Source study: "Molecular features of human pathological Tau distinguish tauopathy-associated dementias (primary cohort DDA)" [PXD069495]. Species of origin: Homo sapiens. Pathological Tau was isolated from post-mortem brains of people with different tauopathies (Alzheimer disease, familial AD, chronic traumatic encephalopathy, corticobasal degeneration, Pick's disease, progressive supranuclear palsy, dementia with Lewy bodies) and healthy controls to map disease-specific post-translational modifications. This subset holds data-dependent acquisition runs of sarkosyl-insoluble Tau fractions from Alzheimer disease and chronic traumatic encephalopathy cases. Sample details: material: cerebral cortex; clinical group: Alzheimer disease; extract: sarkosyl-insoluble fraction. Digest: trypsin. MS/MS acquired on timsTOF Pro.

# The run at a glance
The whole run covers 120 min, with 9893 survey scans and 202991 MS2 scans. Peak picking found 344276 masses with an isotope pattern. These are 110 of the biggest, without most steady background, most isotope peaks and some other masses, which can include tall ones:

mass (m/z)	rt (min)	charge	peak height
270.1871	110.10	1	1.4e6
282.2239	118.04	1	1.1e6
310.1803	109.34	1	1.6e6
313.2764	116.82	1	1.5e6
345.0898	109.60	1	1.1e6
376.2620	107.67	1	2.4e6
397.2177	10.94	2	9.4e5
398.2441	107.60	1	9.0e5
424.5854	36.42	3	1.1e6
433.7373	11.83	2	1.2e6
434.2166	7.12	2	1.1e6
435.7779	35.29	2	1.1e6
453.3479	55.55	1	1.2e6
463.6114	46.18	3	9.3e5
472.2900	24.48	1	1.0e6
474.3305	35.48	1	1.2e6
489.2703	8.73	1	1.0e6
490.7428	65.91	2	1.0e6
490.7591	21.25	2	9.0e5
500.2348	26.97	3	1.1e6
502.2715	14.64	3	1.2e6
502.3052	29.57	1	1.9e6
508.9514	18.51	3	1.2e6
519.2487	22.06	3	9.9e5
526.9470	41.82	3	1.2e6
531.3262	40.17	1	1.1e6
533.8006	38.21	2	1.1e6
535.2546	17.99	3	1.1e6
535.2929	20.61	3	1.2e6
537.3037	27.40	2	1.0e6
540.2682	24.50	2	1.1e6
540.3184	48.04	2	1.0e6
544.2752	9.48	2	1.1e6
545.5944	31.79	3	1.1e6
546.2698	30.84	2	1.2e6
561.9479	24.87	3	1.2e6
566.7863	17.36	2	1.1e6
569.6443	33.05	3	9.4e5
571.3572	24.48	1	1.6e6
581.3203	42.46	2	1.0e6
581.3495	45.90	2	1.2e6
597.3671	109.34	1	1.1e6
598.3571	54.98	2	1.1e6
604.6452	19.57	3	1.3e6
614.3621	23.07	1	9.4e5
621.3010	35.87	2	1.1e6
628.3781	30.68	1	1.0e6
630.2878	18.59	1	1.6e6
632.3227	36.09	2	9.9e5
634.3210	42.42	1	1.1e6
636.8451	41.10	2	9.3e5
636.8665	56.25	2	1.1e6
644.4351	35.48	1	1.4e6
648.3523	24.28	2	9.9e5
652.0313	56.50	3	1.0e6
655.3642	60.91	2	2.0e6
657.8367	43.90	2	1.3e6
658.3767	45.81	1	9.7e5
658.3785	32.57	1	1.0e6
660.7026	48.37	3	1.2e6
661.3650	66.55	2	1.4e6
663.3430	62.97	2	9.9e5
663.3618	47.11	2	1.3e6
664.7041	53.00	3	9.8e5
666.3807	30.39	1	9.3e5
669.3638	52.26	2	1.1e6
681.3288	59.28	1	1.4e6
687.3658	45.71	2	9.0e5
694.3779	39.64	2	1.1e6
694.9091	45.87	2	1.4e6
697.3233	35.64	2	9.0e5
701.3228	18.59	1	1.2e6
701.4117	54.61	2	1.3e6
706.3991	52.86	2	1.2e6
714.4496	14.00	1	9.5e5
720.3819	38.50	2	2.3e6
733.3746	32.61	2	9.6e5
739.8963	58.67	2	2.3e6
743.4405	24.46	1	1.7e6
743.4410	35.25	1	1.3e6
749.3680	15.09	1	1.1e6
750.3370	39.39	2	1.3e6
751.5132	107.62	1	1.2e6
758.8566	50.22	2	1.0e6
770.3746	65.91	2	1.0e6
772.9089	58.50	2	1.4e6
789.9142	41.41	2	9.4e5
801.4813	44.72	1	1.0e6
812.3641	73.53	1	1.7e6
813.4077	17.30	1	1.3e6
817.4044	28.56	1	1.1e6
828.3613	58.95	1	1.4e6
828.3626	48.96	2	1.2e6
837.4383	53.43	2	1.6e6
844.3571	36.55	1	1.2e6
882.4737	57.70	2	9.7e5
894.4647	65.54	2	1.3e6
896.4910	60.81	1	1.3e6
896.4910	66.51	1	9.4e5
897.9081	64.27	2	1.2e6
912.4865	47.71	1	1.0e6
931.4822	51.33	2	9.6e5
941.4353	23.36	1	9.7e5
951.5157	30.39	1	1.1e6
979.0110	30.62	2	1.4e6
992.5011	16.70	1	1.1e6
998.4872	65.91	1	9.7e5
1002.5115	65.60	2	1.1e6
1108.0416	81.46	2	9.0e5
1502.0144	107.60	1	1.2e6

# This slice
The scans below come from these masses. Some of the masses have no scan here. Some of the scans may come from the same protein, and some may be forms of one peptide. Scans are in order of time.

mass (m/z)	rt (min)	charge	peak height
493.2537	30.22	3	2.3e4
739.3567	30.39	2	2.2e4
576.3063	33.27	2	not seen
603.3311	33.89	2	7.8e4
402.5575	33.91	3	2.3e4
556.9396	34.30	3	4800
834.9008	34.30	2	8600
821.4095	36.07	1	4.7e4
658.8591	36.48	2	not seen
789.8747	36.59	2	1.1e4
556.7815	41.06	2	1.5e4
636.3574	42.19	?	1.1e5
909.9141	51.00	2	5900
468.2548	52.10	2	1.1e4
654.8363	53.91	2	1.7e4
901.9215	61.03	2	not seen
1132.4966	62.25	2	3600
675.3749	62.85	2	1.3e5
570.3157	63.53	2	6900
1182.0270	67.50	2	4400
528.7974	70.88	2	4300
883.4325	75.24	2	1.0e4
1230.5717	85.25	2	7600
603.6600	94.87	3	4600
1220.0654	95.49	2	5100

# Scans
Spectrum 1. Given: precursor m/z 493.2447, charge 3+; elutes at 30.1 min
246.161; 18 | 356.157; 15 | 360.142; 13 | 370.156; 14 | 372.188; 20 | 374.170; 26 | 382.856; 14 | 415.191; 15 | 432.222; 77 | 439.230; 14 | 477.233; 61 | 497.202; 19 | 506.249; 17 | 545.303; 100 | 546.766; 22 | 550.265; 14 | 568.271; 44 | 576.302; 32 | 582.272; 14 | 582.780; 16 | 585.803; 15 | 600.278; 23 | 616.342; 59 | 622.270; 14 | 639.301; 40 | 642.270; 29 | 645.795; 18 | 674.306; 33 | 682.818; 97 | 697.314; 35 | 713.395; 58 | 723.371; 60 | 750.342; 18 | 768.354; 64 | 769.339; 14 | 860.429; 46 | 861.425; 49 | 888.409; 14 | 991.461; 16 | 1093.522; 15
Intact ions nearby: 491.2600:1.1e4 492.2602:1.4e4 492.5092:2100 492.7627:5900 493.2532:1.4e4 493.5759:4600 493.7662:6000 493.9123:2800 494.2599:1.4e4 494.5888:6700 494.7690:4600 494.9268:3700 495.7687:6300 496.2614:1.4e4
Fragment assignments: TMH internal at 370.16; y3-H2O at 372.19; SNAT internal at 374.17; y4 at 477.23; y9++ at 546.77; y5 at 576.30; y10++ at 582.27; b6-H2O at 600.28; y11++ at 639.30; y12-NH3++ at 674.31; y12++ at 682.82; y6 at 723.37; y7 at 860.43; y7 isotope at 861.43; y8 at 991.46
Top candidate: LSNATMHFVSENK - near certain

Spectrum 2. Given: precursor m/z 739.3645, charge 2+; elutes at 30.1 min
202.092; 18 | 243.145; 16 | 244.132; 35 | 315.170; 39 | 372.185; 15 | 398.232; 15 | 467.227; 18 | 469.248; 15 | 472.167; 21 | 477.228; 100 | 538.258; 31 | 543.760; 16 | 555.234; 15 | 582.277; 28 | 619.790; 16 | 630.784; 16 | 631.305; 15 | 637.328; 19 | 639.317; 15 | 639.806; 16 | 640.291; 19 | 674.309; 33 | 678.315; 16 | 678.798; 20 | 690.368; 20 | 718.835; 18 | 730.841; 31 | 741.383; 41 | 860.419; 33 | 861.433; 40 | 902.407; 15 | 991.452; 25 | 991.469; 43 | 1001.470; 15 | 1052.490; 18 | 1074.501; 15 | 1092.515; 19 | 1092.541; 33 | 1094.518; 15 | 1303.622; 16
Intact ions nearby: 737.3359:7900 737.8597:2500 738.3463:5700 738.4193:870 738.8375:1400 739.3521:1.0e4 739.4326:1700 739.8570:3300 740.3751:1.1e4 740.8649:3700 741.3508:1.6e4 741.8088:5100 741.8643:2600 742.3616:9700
The same neutral mass as scan 1, at another charge and at about the same time. Recurring here: that scan's y4, y7, y8 and y10++.
Fragment assignments: y2-H2O at 243.15; y2-NH3 at 244.13; b3 at 315.17; y3-H2O at 372.19; b5-H2O at 469.25; y4 at 477.23; y9-NH3++ at 538.26; y10++ at 582.28; y11-NH3++ at 630.78; y12-NH3++ at 674.31; p-NH3++ at 730.84; y7 at 860.42; b8 at 902.41; y8 at 991.47; b9 at 1001.47; y9-H2O at 1074.50; y9 at 1092.52
Top candidate: LSNATMHFVSENK - near certain

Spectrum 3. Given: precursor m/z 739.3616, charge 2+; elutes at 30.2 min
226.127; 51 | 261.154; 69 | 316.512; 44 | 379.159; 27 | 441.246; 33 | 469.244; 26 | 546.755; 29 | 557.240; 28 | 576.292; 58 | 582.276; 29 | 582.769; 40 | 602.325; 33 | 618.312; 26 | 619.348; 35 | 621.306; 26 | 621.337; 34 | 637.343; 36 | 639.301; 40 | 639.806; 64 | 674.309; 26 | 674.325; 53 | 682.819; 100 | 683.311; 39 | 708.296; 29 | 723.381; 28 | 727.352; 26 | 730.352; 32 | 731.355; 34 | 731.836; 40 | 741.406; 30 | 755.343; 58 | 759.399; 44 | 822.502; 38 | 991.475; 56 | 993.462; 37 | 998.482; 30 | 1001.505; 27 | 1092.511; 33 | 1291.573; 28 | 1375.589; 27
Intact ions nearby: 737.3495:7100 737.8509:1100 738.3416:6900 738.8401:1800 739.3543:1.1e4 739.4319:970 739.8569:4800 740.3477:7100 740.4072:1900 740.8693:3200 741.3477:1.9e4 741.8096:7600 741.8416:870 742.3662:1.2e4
The same neutral mass as scan 1, in a different charge state and at about the same time. Recurring here: scan 1's y5, y6, y8, y9++, y10++, y11++ and y12++.
Fragment assignments: y2 at 261.15; b5-H2O at 469.24; y9++ at 546.76; y5 at 576.29; y10++ at 582.28; y11++ at 639.30; y12-NH3++ at 674.31; y12++ at 682.82; y6 at 723.38; a7 at 727.35; p-H2O++ at 730.35; b7 at 755.34; y8 at 991.48; b9 at 1001.51; y9 at 1092.51
Top candidate: LSNATMHFVSENK - near certain

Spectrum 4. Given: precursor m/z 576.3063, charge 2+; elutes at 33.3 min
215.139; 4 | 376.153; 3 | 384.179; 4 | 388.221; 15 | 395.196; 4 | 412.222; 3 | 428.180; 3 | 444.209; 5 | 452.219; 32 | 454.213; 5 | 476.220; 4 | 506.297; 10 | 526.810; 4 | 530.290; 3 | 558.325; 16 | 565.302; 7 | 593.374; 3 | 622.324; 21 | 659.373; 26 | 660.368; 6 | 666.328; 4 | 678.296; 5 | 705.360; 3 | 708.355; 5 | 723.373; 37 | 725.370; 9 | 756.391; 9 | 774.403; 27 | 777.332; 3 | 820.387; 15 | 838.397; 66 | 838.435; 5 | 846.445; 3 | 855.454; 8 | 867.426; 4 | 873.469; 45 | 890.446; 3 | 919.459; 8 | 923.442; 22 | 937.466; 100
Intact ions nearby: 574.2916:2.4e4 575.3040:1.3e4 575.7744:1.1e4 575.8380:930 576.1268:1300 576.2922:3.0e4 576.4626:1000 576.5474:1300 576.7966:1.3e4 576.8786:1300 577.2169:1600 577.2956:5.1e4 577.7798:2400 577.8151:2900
Fragment assignments: b2 at 215.14; y4-CH4SO at 388.22; y3 at 395.20; y4 at 452.22; y6-CH4SO at 558.33; y5 at 565.30; y6 at 622.32; y7-CH4SO at 659.37; y7-H2O at 705.36; y7 at 723.37; y8-CH4SO at 774.40; y8-H2O at 820.39; y8 at 838.40; y9-CH4SO at 873.47; y9-H2O at 919.46; y9 at 937.47
Top candidate: TIVDTGIGM[+15.9949]TK - toss-up; else TLVDTGIGM[+15.9949]TK - toss-up
These differ only by I and L, which have the same mass.

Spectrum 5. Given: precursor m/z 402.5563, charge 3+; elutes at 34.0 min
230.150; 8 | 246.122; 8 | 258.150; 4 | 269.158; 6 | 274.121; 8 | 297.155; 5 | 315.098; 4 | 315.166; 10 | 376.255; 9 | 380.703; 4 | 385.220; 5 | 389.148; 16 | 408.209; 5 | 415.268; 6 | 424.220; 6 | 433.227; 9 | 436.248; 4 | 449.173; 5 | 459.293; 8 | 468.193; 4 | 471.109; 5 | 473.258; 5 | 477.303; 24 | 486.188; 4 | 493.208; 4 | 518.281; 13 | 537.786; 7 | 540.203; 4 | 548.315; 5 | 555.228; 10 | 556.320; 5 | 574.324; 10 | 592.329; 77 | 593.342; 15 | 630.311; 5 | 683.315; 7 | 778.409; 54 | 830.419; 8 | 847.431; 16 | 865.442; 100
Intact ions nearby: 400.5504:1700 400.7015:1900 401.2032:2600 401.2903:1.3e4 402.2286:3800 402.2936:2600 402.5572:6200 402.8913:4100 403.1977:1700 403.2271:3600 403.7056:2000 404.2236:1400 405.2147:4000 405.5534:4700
Fragment assignments: y4-H2O++ at 230.15; SW-CO internal at 246.12; SW internal at 274.12; GGLS internal at 315.17; y3 at 376.26; y6-H2O++ at 380.70; SWD internal at 389.15; y7-H2O++ at 424.22; y7++ at 433.23; y4-H2O at 459.29; y4 at 477.30; y9++ at 518.28; y10-H2O++ at 537.79; y5-H2O at 574.32; y5 at 592.33; y6 at 778.41; y7-H2O at 847.43; y7 at 865.44
Top candidate: IGGLSWDTTKK - near certain

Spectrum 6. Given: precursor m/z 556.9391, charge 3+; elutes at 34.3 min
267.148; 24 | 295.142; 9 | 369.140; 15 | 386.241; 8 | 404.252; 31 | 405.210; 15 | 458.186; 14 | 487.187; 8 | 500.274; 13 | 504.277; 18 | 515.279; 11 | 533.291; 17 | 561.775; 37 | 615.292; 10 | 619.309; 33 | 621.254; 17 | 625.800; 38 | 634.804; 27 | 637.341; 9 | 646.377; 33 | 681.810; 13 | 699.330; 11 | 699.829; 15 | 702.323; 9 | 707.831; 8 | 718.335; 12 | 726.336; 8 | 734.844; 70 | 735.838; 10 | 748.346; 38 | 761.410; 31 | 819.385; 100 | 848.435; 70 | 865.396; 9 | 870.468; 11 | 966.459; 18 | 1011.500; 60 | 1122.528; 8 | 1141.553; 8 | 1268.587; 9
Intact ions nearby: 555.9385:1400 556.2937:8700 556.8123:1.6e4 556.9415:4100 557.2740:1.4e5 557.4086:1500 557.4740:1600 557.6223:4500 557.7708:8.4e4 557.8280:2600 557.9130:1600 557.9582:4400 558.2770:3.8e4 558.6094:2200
Fragment assignments: y4++ at 267.15; y3-H2O at 386.24; y3 at 404.25; AEEQ internal at 458.19; LEKE internal at 500.27; y4-H2O at 515.28; y4 at 533.29; y9-NH3++ at 561.78; y10-H2O++ at 625.80; y10++ at 634.80; y5 at 646.38; y11++ at 699.33; y11++ isotope at 699.83; y12-NH3++ at 726.34; y12++ at 734.84; y6 at 761.41; y7 at 848.44; y8 at 1011.50; y9-NH3 at 1122.53; y10 at 1268.59
Top candidate: SIAEEQYSDLEKEK - near certain

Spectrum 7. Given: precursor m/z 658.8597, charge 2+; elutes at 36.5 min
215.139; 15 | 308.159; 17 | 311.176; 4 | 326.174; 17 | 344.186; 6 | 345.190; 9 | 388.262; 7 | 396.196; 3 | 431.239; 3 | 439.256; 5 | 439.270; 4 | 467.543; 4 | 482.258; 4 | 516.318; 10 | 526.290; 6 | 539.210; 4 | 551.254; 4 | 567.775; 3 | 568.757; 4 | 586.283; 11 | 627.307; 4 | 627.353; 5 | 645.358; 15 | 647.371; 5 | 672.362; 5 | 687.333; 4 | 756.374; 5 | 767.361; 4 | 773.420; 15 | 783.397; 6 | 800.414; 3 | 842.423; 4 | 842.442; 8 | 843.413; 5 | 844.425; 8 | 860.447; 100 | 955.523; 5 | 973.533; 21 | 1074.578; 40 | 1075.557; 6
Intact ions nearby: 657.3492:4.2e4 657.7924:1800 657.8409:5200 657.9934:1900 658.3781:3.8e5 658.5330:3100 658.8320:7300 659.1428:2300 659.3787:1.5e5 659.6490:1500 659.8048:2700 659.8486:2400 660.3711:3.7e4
Fragment assignments: a2 at 215.14; b3-H2O at 326.17; b3 at 344.19; y3 at 388.26; b4-H2O at 439.26; y4 at 516.32; b5-H2O at 526.29; y5-H2O at 627.35; y5 at 645.36; b6 at 672.36; y6-NH3 at 756.37; y6 at 773.42; b7-H2O at 783.40; y7-H2O at 842.44; y7-NH3 at 843.41; y7 at 860.45; y8-H2O at 955.52; y8 at 973.53; y9 at 1074.58
Top candidate: EITLSQEQIQK - near certain

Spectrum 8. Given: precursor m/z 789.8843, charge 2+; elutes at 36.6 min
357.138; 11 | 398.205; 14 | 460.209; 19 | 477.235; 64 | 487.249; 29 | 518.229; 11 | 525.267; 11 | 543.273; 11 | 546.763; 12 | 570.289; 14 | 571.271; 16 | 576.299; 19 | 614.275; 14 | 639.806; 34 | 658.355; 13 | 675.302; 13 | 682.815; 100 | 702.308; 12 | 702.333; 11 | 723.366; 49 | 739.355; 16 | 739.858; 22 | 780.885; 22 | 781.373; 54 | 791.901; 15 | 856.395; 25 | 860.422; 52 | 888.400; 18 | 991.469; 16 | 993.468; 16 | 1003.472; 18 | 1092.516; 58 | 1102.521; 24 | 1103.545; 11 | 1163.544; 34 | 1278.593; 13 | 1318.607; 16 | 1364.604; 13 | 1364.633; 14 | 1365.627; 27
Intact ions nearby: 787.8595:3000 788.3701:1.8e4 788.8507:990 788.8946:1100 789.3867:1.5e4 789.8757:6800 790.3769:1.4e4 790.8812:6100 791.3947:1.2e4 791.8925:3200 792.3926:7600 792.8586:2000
Compared with scan 2, the neutral mass is about 101.04 Da heavier. Recurring here: scan 2's y4, y7, y8 and y9. Moved by the same mass: that scan's b9 to 1102.52 (b10 here).
Fragment assignments: b4-H2O at 398.21; y4-NH3 at 460.21; y4 at 477.24; b5 at 487.25; y9++ at 546.76; b6-H2O at 570.29; b6-NH3 at 571.27; y5 at 576.30; y12++ at 682.82; b7-NH3 at 702.31; y6 at 723.37; y13++ at 739.36; y13++ isotope at 739.86; p-H2O++ at 780.89; p-NH3++ at 781.37; b8 at 856.40; y7 at 860.42; y8 at 991.47; b9 at 1003.47; y9 at 1092.52; b10 at 1102.52; y10 at 1163.54; b12 at 1318.61; y12 at 1364.63
Top candidate: TLSNATMHFVSENK - near certain

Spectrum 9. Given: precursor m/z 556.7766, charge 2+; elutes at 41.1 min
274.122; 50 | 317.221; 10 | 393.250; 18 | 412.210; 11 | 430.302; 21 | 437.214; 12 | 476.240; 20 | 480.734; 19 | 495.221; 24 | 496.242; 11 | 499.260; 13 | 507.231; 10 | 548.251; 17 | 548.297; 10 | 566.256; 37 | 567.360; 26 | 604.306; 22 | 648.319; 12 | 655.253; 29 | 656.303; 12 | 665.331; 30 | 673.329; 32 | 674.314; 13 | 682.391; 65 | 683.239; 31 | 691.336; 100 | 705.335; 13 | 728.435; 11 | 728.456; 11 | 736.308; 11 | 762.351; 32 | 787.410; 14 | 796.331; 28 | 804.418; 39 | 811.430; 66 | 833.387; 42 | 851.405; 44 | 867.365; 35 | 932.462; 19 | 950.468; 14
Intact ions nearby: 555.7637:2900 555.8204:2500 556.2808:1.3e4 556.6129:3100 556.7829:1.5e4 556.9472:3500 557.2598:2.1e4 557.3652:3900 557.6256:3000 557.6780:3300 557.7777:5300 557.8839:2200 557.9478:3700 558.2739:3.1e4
Fragment assignments: a2 at 274.12; y3 at 317.22; y4 at 430.30; DHLA internal at 437.21; EDHL internal at 495.22; y8++ at 499.26; p-NH3++ at 548.25; y5 at 567.36; a5 at 655.25; y6 at 682.39; b5 at 683.24; b6 at 796.33; y7 at 811.43; b7 at 867.37
Top candidate: DWEDHLAVK - near certain

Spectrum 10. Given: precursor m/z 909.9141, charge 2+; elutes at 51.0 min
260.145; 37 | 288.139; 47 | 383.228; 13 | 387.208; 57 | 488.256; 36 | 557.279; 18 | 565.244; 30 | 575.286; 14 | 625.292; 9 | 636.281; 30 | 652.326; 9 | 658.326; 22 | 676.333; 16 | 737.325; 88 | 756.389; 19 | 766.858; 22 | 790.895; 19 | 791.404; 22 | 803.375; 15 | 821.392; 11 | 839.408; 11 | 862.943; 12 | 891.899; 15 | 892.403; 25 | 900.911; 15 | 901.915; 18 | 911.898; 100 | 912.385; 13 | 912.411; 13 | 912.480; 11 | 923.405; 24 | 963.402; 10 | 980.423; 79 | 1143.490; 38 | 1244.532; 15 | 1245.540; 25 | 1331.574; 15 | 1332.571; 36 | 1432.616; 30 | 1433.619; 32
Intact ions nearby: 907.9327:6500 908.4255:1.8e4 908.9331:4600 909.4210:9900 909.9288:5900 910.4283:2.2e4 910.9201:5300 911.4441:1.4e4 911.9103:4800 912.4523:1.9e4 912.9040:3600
Fragment assignments: a2 at 260.15; b2 at 288.14; b3 at 387.21; b4 at 488.26; b5-H2O at 557.28; y4 at 565.24; b5 at 575.29; y5 at 636.28; b6-H2O at 658.33; b6 at 676.33; y6 at 737.33; b7-H2O at 821.39; b7 at 839.41; p-H2O++ at 900.91; y7 at 923.41; y8-NH3 at 963.40; y8 at 980.42; y9 at 1143.49; y10 at 1244.53; y11 at 1331.57; y12 at 1432.62; y12 isotope at 1433.62
Top candidate: C[+71.0371]IVTSTYGWTANM[+15.9949]ER - near certain

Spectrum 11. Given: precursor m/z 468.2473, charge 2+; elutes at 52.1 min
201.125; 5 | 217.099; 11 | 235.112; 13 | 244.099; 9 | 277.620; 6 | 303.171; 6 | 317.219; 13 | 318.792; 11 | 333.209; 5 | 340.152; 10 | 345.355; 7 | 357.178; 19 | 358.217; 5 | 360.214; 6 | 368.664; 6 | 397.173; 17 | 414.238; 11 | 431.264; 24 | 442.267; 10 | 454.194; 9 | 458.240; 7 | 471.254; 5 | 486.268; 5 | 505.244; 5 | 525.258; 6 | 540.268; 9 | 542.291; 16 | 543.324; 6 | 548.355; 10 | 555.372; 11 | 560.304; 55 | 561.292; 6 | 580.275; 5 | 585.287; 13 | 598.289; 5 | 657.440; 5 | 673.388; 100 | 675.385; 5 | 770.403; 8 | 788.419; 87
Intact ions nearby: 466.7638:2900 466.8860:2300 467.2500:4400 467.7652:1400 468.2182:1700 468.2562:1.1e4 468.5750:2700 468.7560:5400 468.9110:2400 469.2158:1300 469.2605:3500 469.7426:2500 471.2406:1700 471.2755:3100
Fragment assignments: a2 at 235.11; y3 at 317.22; LEN internal at 357.18; y4-NH3 at 414.24; y4 at 431.26; y5-H2O at 542.29; y5 at 560.30; y6 at 673.39; y7-H2O at 770.40; y7 at 788.42
Top candidate: FDLENLGK - very likely; else DFLEAVNK - long shot
The evidence is split between these peptides.

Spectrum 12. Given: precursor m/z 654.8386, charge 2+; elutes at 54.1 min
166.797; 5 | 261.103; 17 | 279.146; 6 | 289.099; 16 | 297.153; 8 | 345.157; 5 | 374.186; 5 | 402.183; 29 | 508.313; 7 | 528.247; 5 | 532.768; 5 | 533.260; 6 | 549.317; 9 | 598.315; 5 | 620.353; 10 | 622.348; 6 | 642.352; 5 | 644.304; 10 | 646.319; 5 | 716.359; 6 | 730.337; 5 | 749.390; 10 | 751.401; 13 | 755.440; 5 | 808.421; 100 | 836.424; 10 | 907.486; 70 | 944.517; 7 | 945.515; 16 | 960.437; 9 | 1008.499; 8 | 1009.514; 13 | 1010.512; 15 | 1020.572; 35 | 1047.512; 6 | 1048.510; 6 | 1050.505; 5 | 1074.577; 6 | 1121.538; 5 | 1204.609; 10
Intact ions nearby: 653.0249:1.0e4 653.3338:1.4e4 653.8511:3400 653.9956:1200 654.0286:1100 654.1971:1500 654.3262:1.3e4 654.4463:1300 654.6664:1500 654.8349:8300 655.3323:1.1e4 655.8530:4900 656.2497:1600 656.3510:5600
Fragment assignments: a2 at 261.10; b2 at 289.10; a3 at 374.19; b3 at 402.18; y4 at 508.31; y5 at 622.35; p-NH3++ at 646.32; y6 at 751.40; y7 at 808.42; y8 at 907.49; y9 at 1020.57
Top candidate: NC[+71.0371]LVGENFTIK - near certain

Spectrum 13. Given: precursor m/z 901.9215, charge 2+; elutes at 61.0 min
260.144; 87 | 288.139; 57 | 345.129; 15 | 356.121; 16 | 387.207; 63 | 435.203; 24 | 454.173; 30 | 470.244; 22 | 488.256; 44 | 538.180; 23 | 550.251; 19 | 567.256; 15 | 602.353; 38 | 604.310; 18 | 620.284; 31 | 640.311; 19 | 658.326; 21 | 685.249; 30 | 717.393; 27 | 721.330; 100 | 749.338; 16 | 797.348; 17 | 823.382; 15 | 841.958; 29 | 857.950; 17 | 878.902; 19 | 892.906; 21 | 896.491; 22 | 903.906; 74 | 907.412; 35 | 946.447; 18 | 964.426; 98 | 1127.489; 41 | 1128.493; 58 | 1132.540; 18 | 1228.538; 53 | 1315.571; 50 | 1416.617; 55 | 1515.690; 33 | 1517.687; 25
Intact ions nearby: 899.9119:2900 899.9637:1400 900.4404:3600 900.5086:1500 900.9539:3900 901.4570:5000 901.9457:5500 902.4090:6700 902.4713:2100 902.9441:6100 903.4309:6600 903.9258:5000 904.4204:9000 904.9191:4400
Against scan 10, the neutral mass is about 15.99 Da lighter. Recurring here: that scan's b2, b3 and b4. Shifted by that mass: that scan's y5 to 620.28, y6 to 721.33, y7 to 907.41, y8 to 964.43, y9 to 1127.49.
Fragment assignments: a2 at 260.14; b2 at 288.14; b3 at 387.21; y3 at 435.20; b4-H2O at 470.24; b4 at 488.26; y5 at 620.28; b6-H2O at 658.33; y6 at 721.33; y13-H2O++ at 749.34; p-H2O++ at 892.91; y7 at 907.41; y8 at 964.43; y9 at 1127.49; y10 at 1228.54; y11 at 1315.57; y12 at 1416.62; y13 at 1515.69
Top candidate: C[+71.0371]IVTSTYGWTANMER - near certain

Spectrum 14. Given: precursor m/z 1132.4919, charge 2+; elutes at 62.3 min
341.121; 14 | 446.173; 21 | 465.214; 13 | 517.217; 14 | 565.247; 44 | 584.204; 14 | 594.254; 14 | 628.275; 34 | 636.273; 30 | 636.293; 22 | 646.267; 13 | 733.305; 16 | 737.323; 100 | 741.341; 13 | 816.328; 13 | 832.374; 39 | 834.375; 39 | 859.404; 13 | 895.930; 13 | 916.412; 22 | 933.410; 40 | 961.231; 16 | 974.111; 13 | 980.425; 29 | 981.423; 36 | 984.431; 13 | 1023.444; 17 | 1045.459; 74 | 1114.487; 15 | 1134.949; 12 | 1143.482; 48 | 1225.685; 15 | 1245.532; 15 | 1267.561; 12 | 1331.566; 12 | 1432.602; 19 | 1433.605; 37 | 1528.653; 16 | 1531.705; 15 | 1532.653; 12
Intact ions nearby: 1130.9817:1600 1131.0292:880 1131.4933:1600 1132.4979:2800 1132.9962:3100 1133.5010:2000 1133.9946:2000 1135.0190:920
Compared with scan 10, this peptide measures about 445.16 Da heavier. Recurring here: that scan's y4, y5, y6, y8, y9, y11 and y12. Moved by the same mass: scan 10's b2 to 733.31 (b6 here), b3 to 832.37 (b7 here), b4 to 933.41 (b8 here).
Fragment assignments: b4 at 446.17; y4 at 565.25; y5 at 636.27; b6 at 733.31; y6 at 737.32; b7 at 832.37; y7-CH4SO at 859.40; b8 at 933.41; y8 at 980.43; y8 isotope at 981.42; y17++ at 1045.46; y9 at 1143.48; y11-CH4SO at 1267.56; y11 at 1331.57; y12 at 1432.60; y13 at 1531.71
Top candidate: SSPC[+71.0371]C[+71.0371]IVTSTYGWTANM[+15.9949]ER - near certain

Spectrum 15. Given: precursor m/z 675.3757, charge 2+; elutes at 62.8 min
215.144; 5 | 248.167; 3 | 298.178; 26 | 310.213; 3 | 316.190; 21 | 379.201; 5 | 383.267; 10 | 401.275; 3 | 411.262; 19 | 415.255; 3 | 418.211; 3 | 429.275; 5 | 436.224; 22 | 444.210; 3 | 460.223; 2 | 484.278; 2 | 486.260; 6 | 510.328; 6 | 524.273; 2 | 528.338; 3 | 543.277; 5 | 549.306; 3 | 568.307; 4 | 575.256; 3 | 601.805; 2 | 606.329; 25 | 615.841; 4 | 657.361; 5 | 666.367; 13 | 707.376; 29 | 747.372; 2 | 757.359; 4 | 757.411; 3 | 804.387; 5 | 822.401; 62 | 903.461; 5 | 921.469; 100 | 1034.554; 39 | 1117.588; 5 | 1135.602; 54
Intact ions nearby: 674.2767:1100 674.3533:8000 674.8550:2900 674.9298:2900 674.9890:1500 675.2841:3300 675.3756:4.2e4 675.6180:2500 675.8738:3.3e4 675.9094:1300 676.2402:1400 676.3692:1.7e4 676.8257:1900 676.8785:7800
Fragment assignments: b3-H2O at 298.18; b3 at 316.19; y3 at 379.20; a4 at 401.28; b4-H2O at 411.26; y4-H2O at 418.21; b4 at 429.28; y4 at 436.22; b5-H2O at 510.33; b5 at 528.34; y5 at 549.31; y11++ at 568.31; y6 at 606.33; y12-H2O++ at 615.84; p-H2O++ at 666.37; y7 at 707.38; y8-H2O at 804.39; y8 at 822.40; y9-H2O at 903.46; y9 at 921.47; y10 at 1034.55; y11-H2O at 1117.59; y11 at 1135.60
Top candidate: TLTIVDTGIGMTK - toss-up; else TLTLVDTGIGMTK - toss-up
These differ only by I and L, which have the same mass.

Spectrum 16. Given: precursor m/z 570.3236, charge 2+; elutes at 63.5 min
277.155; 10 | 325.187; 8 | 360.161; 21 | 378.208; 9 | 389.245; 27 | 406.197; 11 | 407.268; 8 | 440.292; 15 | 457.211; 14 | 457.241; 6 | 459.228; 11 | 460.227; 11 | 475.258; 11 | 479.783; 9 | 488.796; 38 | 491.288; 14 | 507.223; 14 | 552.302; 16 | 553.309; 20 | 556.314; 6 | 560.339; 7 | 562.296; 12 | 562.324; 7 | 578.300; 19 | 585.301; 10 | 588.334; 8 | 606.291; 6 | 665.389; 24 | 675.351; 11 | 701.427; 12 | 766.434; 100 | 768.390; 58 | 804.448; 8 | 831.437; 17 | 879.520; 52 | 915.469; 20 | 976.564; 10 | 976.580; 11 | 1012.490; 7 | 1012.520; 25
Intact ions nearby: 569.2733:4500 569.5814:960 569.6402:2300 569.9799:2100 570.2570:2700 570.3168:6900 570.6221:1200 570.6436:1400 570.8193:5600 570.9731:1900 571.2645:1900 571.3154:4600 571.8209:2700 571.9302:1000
Fragment assignments: LY internal at 277.16; y3 at 389.25; YLE internal at 406.20; b4-H2O at 457.24; b4 at 475.26; y8-H2O++ at 479.78; y8++ at 488.80; ITLY internal at 491.29; y4 at 552.30; b5 at 588.33; y5 at 665.39; PITLYL internal at 701.43; y6 at 766.43; y7 at 879.52; y8 at 976.56
Top candidate: YPITLYLEK - near certain

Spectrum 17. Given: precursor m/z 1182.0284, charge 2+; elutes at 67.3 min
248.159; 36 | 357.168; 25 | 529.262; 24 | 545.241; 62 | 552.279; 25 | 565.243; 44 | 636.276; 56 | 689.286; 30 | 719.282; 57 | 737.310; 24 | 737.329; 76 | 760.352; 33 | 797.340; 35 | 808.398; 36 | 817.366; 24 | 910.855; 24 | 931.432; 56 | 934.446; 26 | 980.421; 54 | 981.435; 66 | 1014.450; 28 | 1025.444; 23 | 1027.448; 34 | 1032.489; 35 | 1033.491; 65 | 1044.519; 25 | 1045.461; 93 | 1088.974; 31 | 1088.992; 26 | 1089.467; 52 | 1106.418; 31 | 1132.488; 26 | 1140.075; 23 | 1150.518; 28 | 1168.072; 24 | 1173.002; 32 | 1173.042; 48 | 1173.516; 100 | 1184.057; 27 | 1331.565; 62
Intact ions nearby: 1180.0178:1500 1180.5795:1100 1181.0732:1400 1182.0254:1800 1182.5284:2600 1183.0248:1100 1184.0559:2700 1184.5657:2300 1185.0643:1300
Against scan 14, the neutral mass is about 99.07 Da heavier. The peaks in common include scan 14's y4, y5, y6, y8, y11 and y17++. Shifted by that mass: that scan's b4 to 545.24 (b5 here), b7 to 931.43 (b8 here), b8 to 1032.49 (b9 here).
Fragment assignments: b5 at 545.24; y4 at 565.24; y5 at 636.28; b6 at 719.28; y6 at 737.33; b8 at 931.43; y8 at 980.42; b9 at 1032.49; y17++ at 1045.46; y18++ at 1088.97; y18++ isotope at 1089.47; y19++ at 1132.49; p-H2O++ at 1173.00; p-NH3++ at 1173.52; y11 at 1331.57
Top candidate: VSSPC[+71.0371]C[+71.0371]IVTSTYGWTANM[+15.9949]ER - near certain

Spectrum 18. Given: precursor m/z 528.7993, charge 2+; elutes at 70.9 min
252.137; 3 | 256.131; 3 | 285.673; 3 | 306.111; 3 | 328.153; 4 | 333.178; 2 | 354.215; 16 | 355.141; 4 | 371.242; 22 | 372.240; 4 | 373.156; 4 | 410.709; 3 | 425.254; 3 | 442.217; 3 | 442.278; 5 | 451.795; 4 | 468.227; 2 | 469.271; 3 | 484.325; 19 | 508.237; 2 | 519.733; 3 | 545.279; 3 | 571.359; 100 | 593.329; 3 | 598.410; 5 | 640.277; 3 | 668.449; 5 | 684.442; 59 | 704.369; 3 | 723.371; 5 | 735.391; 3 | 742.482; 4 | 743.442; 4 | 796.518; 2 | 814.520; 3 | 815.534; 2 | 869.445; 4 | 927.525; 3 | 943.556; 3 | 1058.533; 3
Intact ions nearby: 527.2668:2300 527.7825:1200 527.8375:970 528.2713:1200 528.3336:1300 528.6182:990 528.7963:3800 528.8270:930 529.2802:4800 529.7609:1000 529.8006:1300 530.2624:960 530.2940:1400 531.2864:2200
Fragment assignments: y3-NH3 at 354.22; b3-H2O at 355.14; y3 at 371.24; b3 at 373.16; b4-H2O at 468.23; y4 at 484.33; y5 at 571.36; y6 at 684.44
Top candidate: EGWLSLPVR - near certain

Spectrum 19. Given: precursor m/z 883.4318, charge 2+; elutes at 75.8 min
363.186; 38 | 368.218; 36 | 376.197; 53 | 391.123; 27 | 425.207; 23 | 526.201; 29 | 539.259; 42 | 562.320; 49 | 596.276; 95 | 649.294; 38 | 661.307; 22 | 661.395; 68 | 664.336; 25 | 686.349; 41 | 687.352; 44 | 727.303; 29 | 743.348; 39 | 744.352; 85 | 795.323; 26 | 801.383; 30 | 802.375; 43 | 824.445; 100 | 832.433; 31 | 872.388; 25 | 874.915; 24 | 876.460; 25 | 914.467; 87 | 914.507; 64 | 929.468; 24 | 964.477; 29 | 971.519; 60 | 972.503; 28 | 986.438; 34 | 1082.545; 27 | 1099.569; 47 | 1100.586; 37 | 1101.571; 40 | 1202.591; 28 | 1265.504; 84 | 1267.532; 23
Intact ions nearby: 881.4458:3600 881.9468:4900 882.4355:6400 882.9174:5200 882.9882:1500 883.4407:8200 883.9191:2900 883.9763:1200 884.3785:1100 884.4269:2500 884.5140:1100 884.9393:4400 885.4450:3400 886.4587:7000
Fragment assignments: y5 at 562.32; y6 at 661.40; b6 at 795.32; y7 at 824.45; p-NH3++ at 874.92; y8 at 971.52; y9-NH3 at 1082.55; y9 at 1099.57
Top candidate: YTDC[+71.0371]LQFYVNSTLK - very likely
Another precursor seems to contribute: LISWYDNEFGYSNR/2 at m/z 882.40, with y4 at 539.26; y5 at 596.28; y6 at 743.35; y7 at 872.39

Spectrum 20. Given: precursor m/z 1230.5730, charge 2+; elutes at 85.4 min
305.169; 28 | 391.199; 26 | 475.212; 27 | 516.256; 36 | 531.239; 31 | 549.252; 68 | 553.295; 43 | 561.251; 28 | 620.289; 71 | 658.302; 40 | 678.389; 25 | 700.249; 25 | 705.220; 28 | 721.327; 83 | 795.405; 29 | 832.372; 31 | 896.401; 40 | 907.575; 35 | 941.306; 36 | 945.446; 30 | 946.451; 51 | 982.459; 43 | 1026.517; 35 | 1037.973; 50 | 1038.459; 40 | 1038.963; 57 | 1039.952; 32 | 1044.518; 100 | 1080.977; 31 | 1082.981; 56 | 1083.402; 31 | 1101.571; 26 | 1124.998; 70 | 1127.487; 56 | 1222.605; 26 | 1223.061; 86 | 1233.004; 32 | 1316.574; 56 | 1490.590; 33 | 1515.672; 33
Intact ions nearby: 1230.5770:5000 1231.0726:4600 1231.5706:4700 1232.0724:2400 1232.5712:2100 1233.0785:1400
Relative to scan 13, this peptide measures about 657.30 Da heavier. The peaks in common include scan 13's y5, y6, y9 and y13. Moved by the same mass: that scan's b2 to 945.45 (b8 here), b3 to 1044.52 (b9 here).
Fragment assignments: y4-H2O at 531.24; y4 at 549.25; C[+71.0371]C[+71.0371]IV internal at 561.25; y5 at 620.29; y11++ at 658.30; y6 at 721.33; b7 at 832.37; b8 at 945.45; b9-H2O at 1026.52; b9 at 1044.52; y18++ at 1080.98; y9 at 1127.49; y13 at 1515.67
Top candidate: LVSSPC[+71.0371]C[+71.0371]IVTSTYGWTANMER - very likely

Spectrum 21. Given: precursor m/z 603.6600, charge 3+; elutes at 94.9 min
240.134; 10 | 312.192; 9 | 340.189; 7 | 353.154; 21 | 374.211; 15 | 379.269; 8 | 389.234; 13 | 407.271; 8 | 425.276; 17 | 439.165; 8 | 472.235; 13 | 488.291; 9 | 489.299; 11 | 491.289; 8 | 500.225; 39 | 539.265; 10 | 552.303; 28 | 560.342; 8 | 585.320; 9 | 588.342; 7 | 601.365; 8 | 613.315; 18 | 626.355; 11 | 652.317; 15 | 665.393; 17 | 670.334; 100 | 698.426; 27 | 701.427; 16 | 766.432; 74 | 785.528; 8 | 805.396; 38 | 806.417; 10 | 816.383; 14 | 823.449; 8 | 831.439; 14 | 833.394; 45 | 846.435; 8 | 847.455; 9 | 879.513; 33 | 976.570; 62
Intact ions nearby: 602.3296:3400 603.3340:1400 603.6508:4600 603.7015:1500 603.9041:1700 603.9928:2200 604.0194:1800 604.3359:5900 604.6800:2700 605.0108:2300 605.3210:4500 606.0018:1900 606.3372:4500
Fragment assignments: PIT internal at 312.19; b3 at 353.15; y3 at 389.23; PITL internal at 425.28; ITLY internal at 491.29; b4 at 500.23; y4 at 552.30; PITLY internal at 588.34; b5 at 613.32; b6-H2O at 652.32; y5 at 665.39; b6 at 670.33; PITLYL internal at 701.43; y6 at 766.43; a7 at 805.40; b7-NH3 at 816.38; b7 at 833.39; y7 at 879.51; y8 at 976.57
Top candidate: HSQFIGYPITLYLEK - toss-up; else HSQFLGYPITLYLEK - toss-up
These differ only by I and L, which have the same mass.

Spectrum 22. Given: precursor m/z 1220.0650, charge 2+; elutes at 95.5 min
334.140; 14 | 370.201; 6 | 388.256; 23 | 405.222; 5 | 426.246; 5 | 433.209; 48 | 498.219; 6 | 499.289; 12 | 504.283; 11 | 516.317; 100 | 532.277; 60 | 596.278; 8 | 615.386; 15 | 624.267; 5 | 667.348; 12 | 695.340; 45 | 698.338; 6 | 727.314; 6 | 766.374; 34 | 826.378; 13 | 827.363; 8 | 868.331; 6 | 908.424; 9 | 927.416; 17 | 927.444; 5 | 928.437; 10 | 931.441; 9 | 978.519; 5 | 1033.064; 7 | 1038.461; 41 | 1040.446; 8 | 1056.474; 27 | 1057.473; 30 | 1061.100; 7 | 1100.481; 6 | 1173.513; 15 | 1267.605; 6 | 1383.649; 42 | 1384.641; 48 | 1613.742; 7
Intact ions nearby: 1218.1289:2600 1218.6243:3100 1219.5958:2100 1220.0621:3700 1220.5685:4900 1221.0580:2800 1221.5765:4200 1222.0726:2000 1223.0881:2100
Fragment assignments: b3 at 334.14; y3 at 388.26; b4 at 433.21; y4-NH3 at 499.29; a5 at 504.28; y4 at 516.32; b5 at 532.28; y5 at 615.39; a6 at 667.35; b6 at 695.34; y6 at 766.37; b7 at 826.38; b8 at 927.42; b9-H2O at 1038.46; b9 at 1056.47; b9 isotope at 1057.47; y9 at 1173.51; y11 at 1383.65; y11 isotope at 1384.64; y13 at 1613.74
Top candidate: GFEVVYMTEPIDEYC[+47.9847]VQQLK - very likely

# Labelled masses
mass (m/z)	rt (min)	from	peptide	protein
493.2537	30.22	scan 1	LSNATMHFVSENK	CYRIA
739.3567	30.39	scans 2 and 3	LSNATMHFVSENK	CYRIA
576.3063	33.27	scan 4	TIVDTGIGM[+15.9949]TK (I or L uncertain)	HSP90AB1 (or a close relative)
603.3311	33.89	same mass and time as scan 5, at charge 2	IGGLSWDTTKK	HNRNPD
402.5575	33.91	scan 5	IGGLSWDTTKK	HNRNPD
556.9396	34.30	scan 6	SIAEEQYSDLEKEK	ROCK2
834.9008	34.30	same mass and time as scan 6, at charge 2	SIAEEQYSDLEKEK	ROCK2
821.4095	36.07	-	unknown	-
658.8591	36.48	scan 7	EITLSQEQIQK	RTN1
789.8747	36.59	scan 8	TLSNATMHFVSENK	CYRIA
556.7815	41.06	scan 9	DWEDHLAVK	HSP90AB1 (or a close relative)
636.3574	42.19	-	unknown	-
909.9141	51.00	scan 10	C[+71.0371]IVTSTYGWTANM[+15.9949]ER	HSP90AB1 (or a close relative)
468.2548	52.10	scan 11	FDLENLGK	ASPA
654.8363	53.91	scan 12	NC[+71.0371]LVGENFTIK	DDR1
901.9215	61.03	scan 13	C[+71.0371]IVTSTYGWTANMER	HSP90AB1 (or a close relative)
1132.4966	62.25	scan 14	SSPC[+71.0371]C[+71.0371]IVTSTYGWTANM[+15.9949]ER	HSP90AB1
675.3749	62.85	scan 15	TLTIVDTGIGMTK (I or L uncertain)	HSP90AB1 (or a close relative)
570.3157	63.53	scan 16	YPITLYLEK	HSP90AB1 (or a close relative)
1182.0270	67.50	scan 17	VSSPC[+71.0371]C[+71.0371]IVTSTYGWTANM[+15.9949]ER	HSP90AB1
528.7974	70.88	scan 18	EGWLSLPVR	ROCK2
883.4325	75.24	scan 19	YTDC[+71.0371]LQFYVNSTLK	RTN1
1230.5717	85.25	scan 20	LVSSPC[+71.0371]C[+71.0371]IVTSTYGWTANMER	HSP90AB1
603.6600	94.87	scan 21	HSQFIGYPITLYLEK (I or L uncertain)	HSP90AB1 (or a close relative)
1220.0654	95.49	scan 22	GFEVVYMTEPIDEYC[+47.9847]VQQLK	HSP90AB1 (or a close relative)

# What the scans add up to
- Scans 1, 2, 3 and 8: 2 peptides of CYFIP-related Rac1 interactor A (CYRIA, Q9H0Q0). These scans cover residues 199-212 of its 323 residues.
- Scans 4, 9, 10, 13, 14, 15, 16, 17, 20, 21 and 22: 10 peptides of Heat shock protein HSP 90-beta (HSP90AB1, P08238). These scans cover residues 83-95, 205-219, 311-319, 507-526 and 584-604 of its 724 residues. 7 of the peptides could also come from a close relative.
- Scans 6 and 18: 2 peptides of Rho-associated protein kinase 2 (ROCK2, O75116). These scans cover residues 930-943 and 1154-1162 of its 1388 residues.
- Scans 7 and 19: 2 peptides of Reticulon-1 (RTN1, Q16799). These scans cover residues 664-688 of its 776 residues.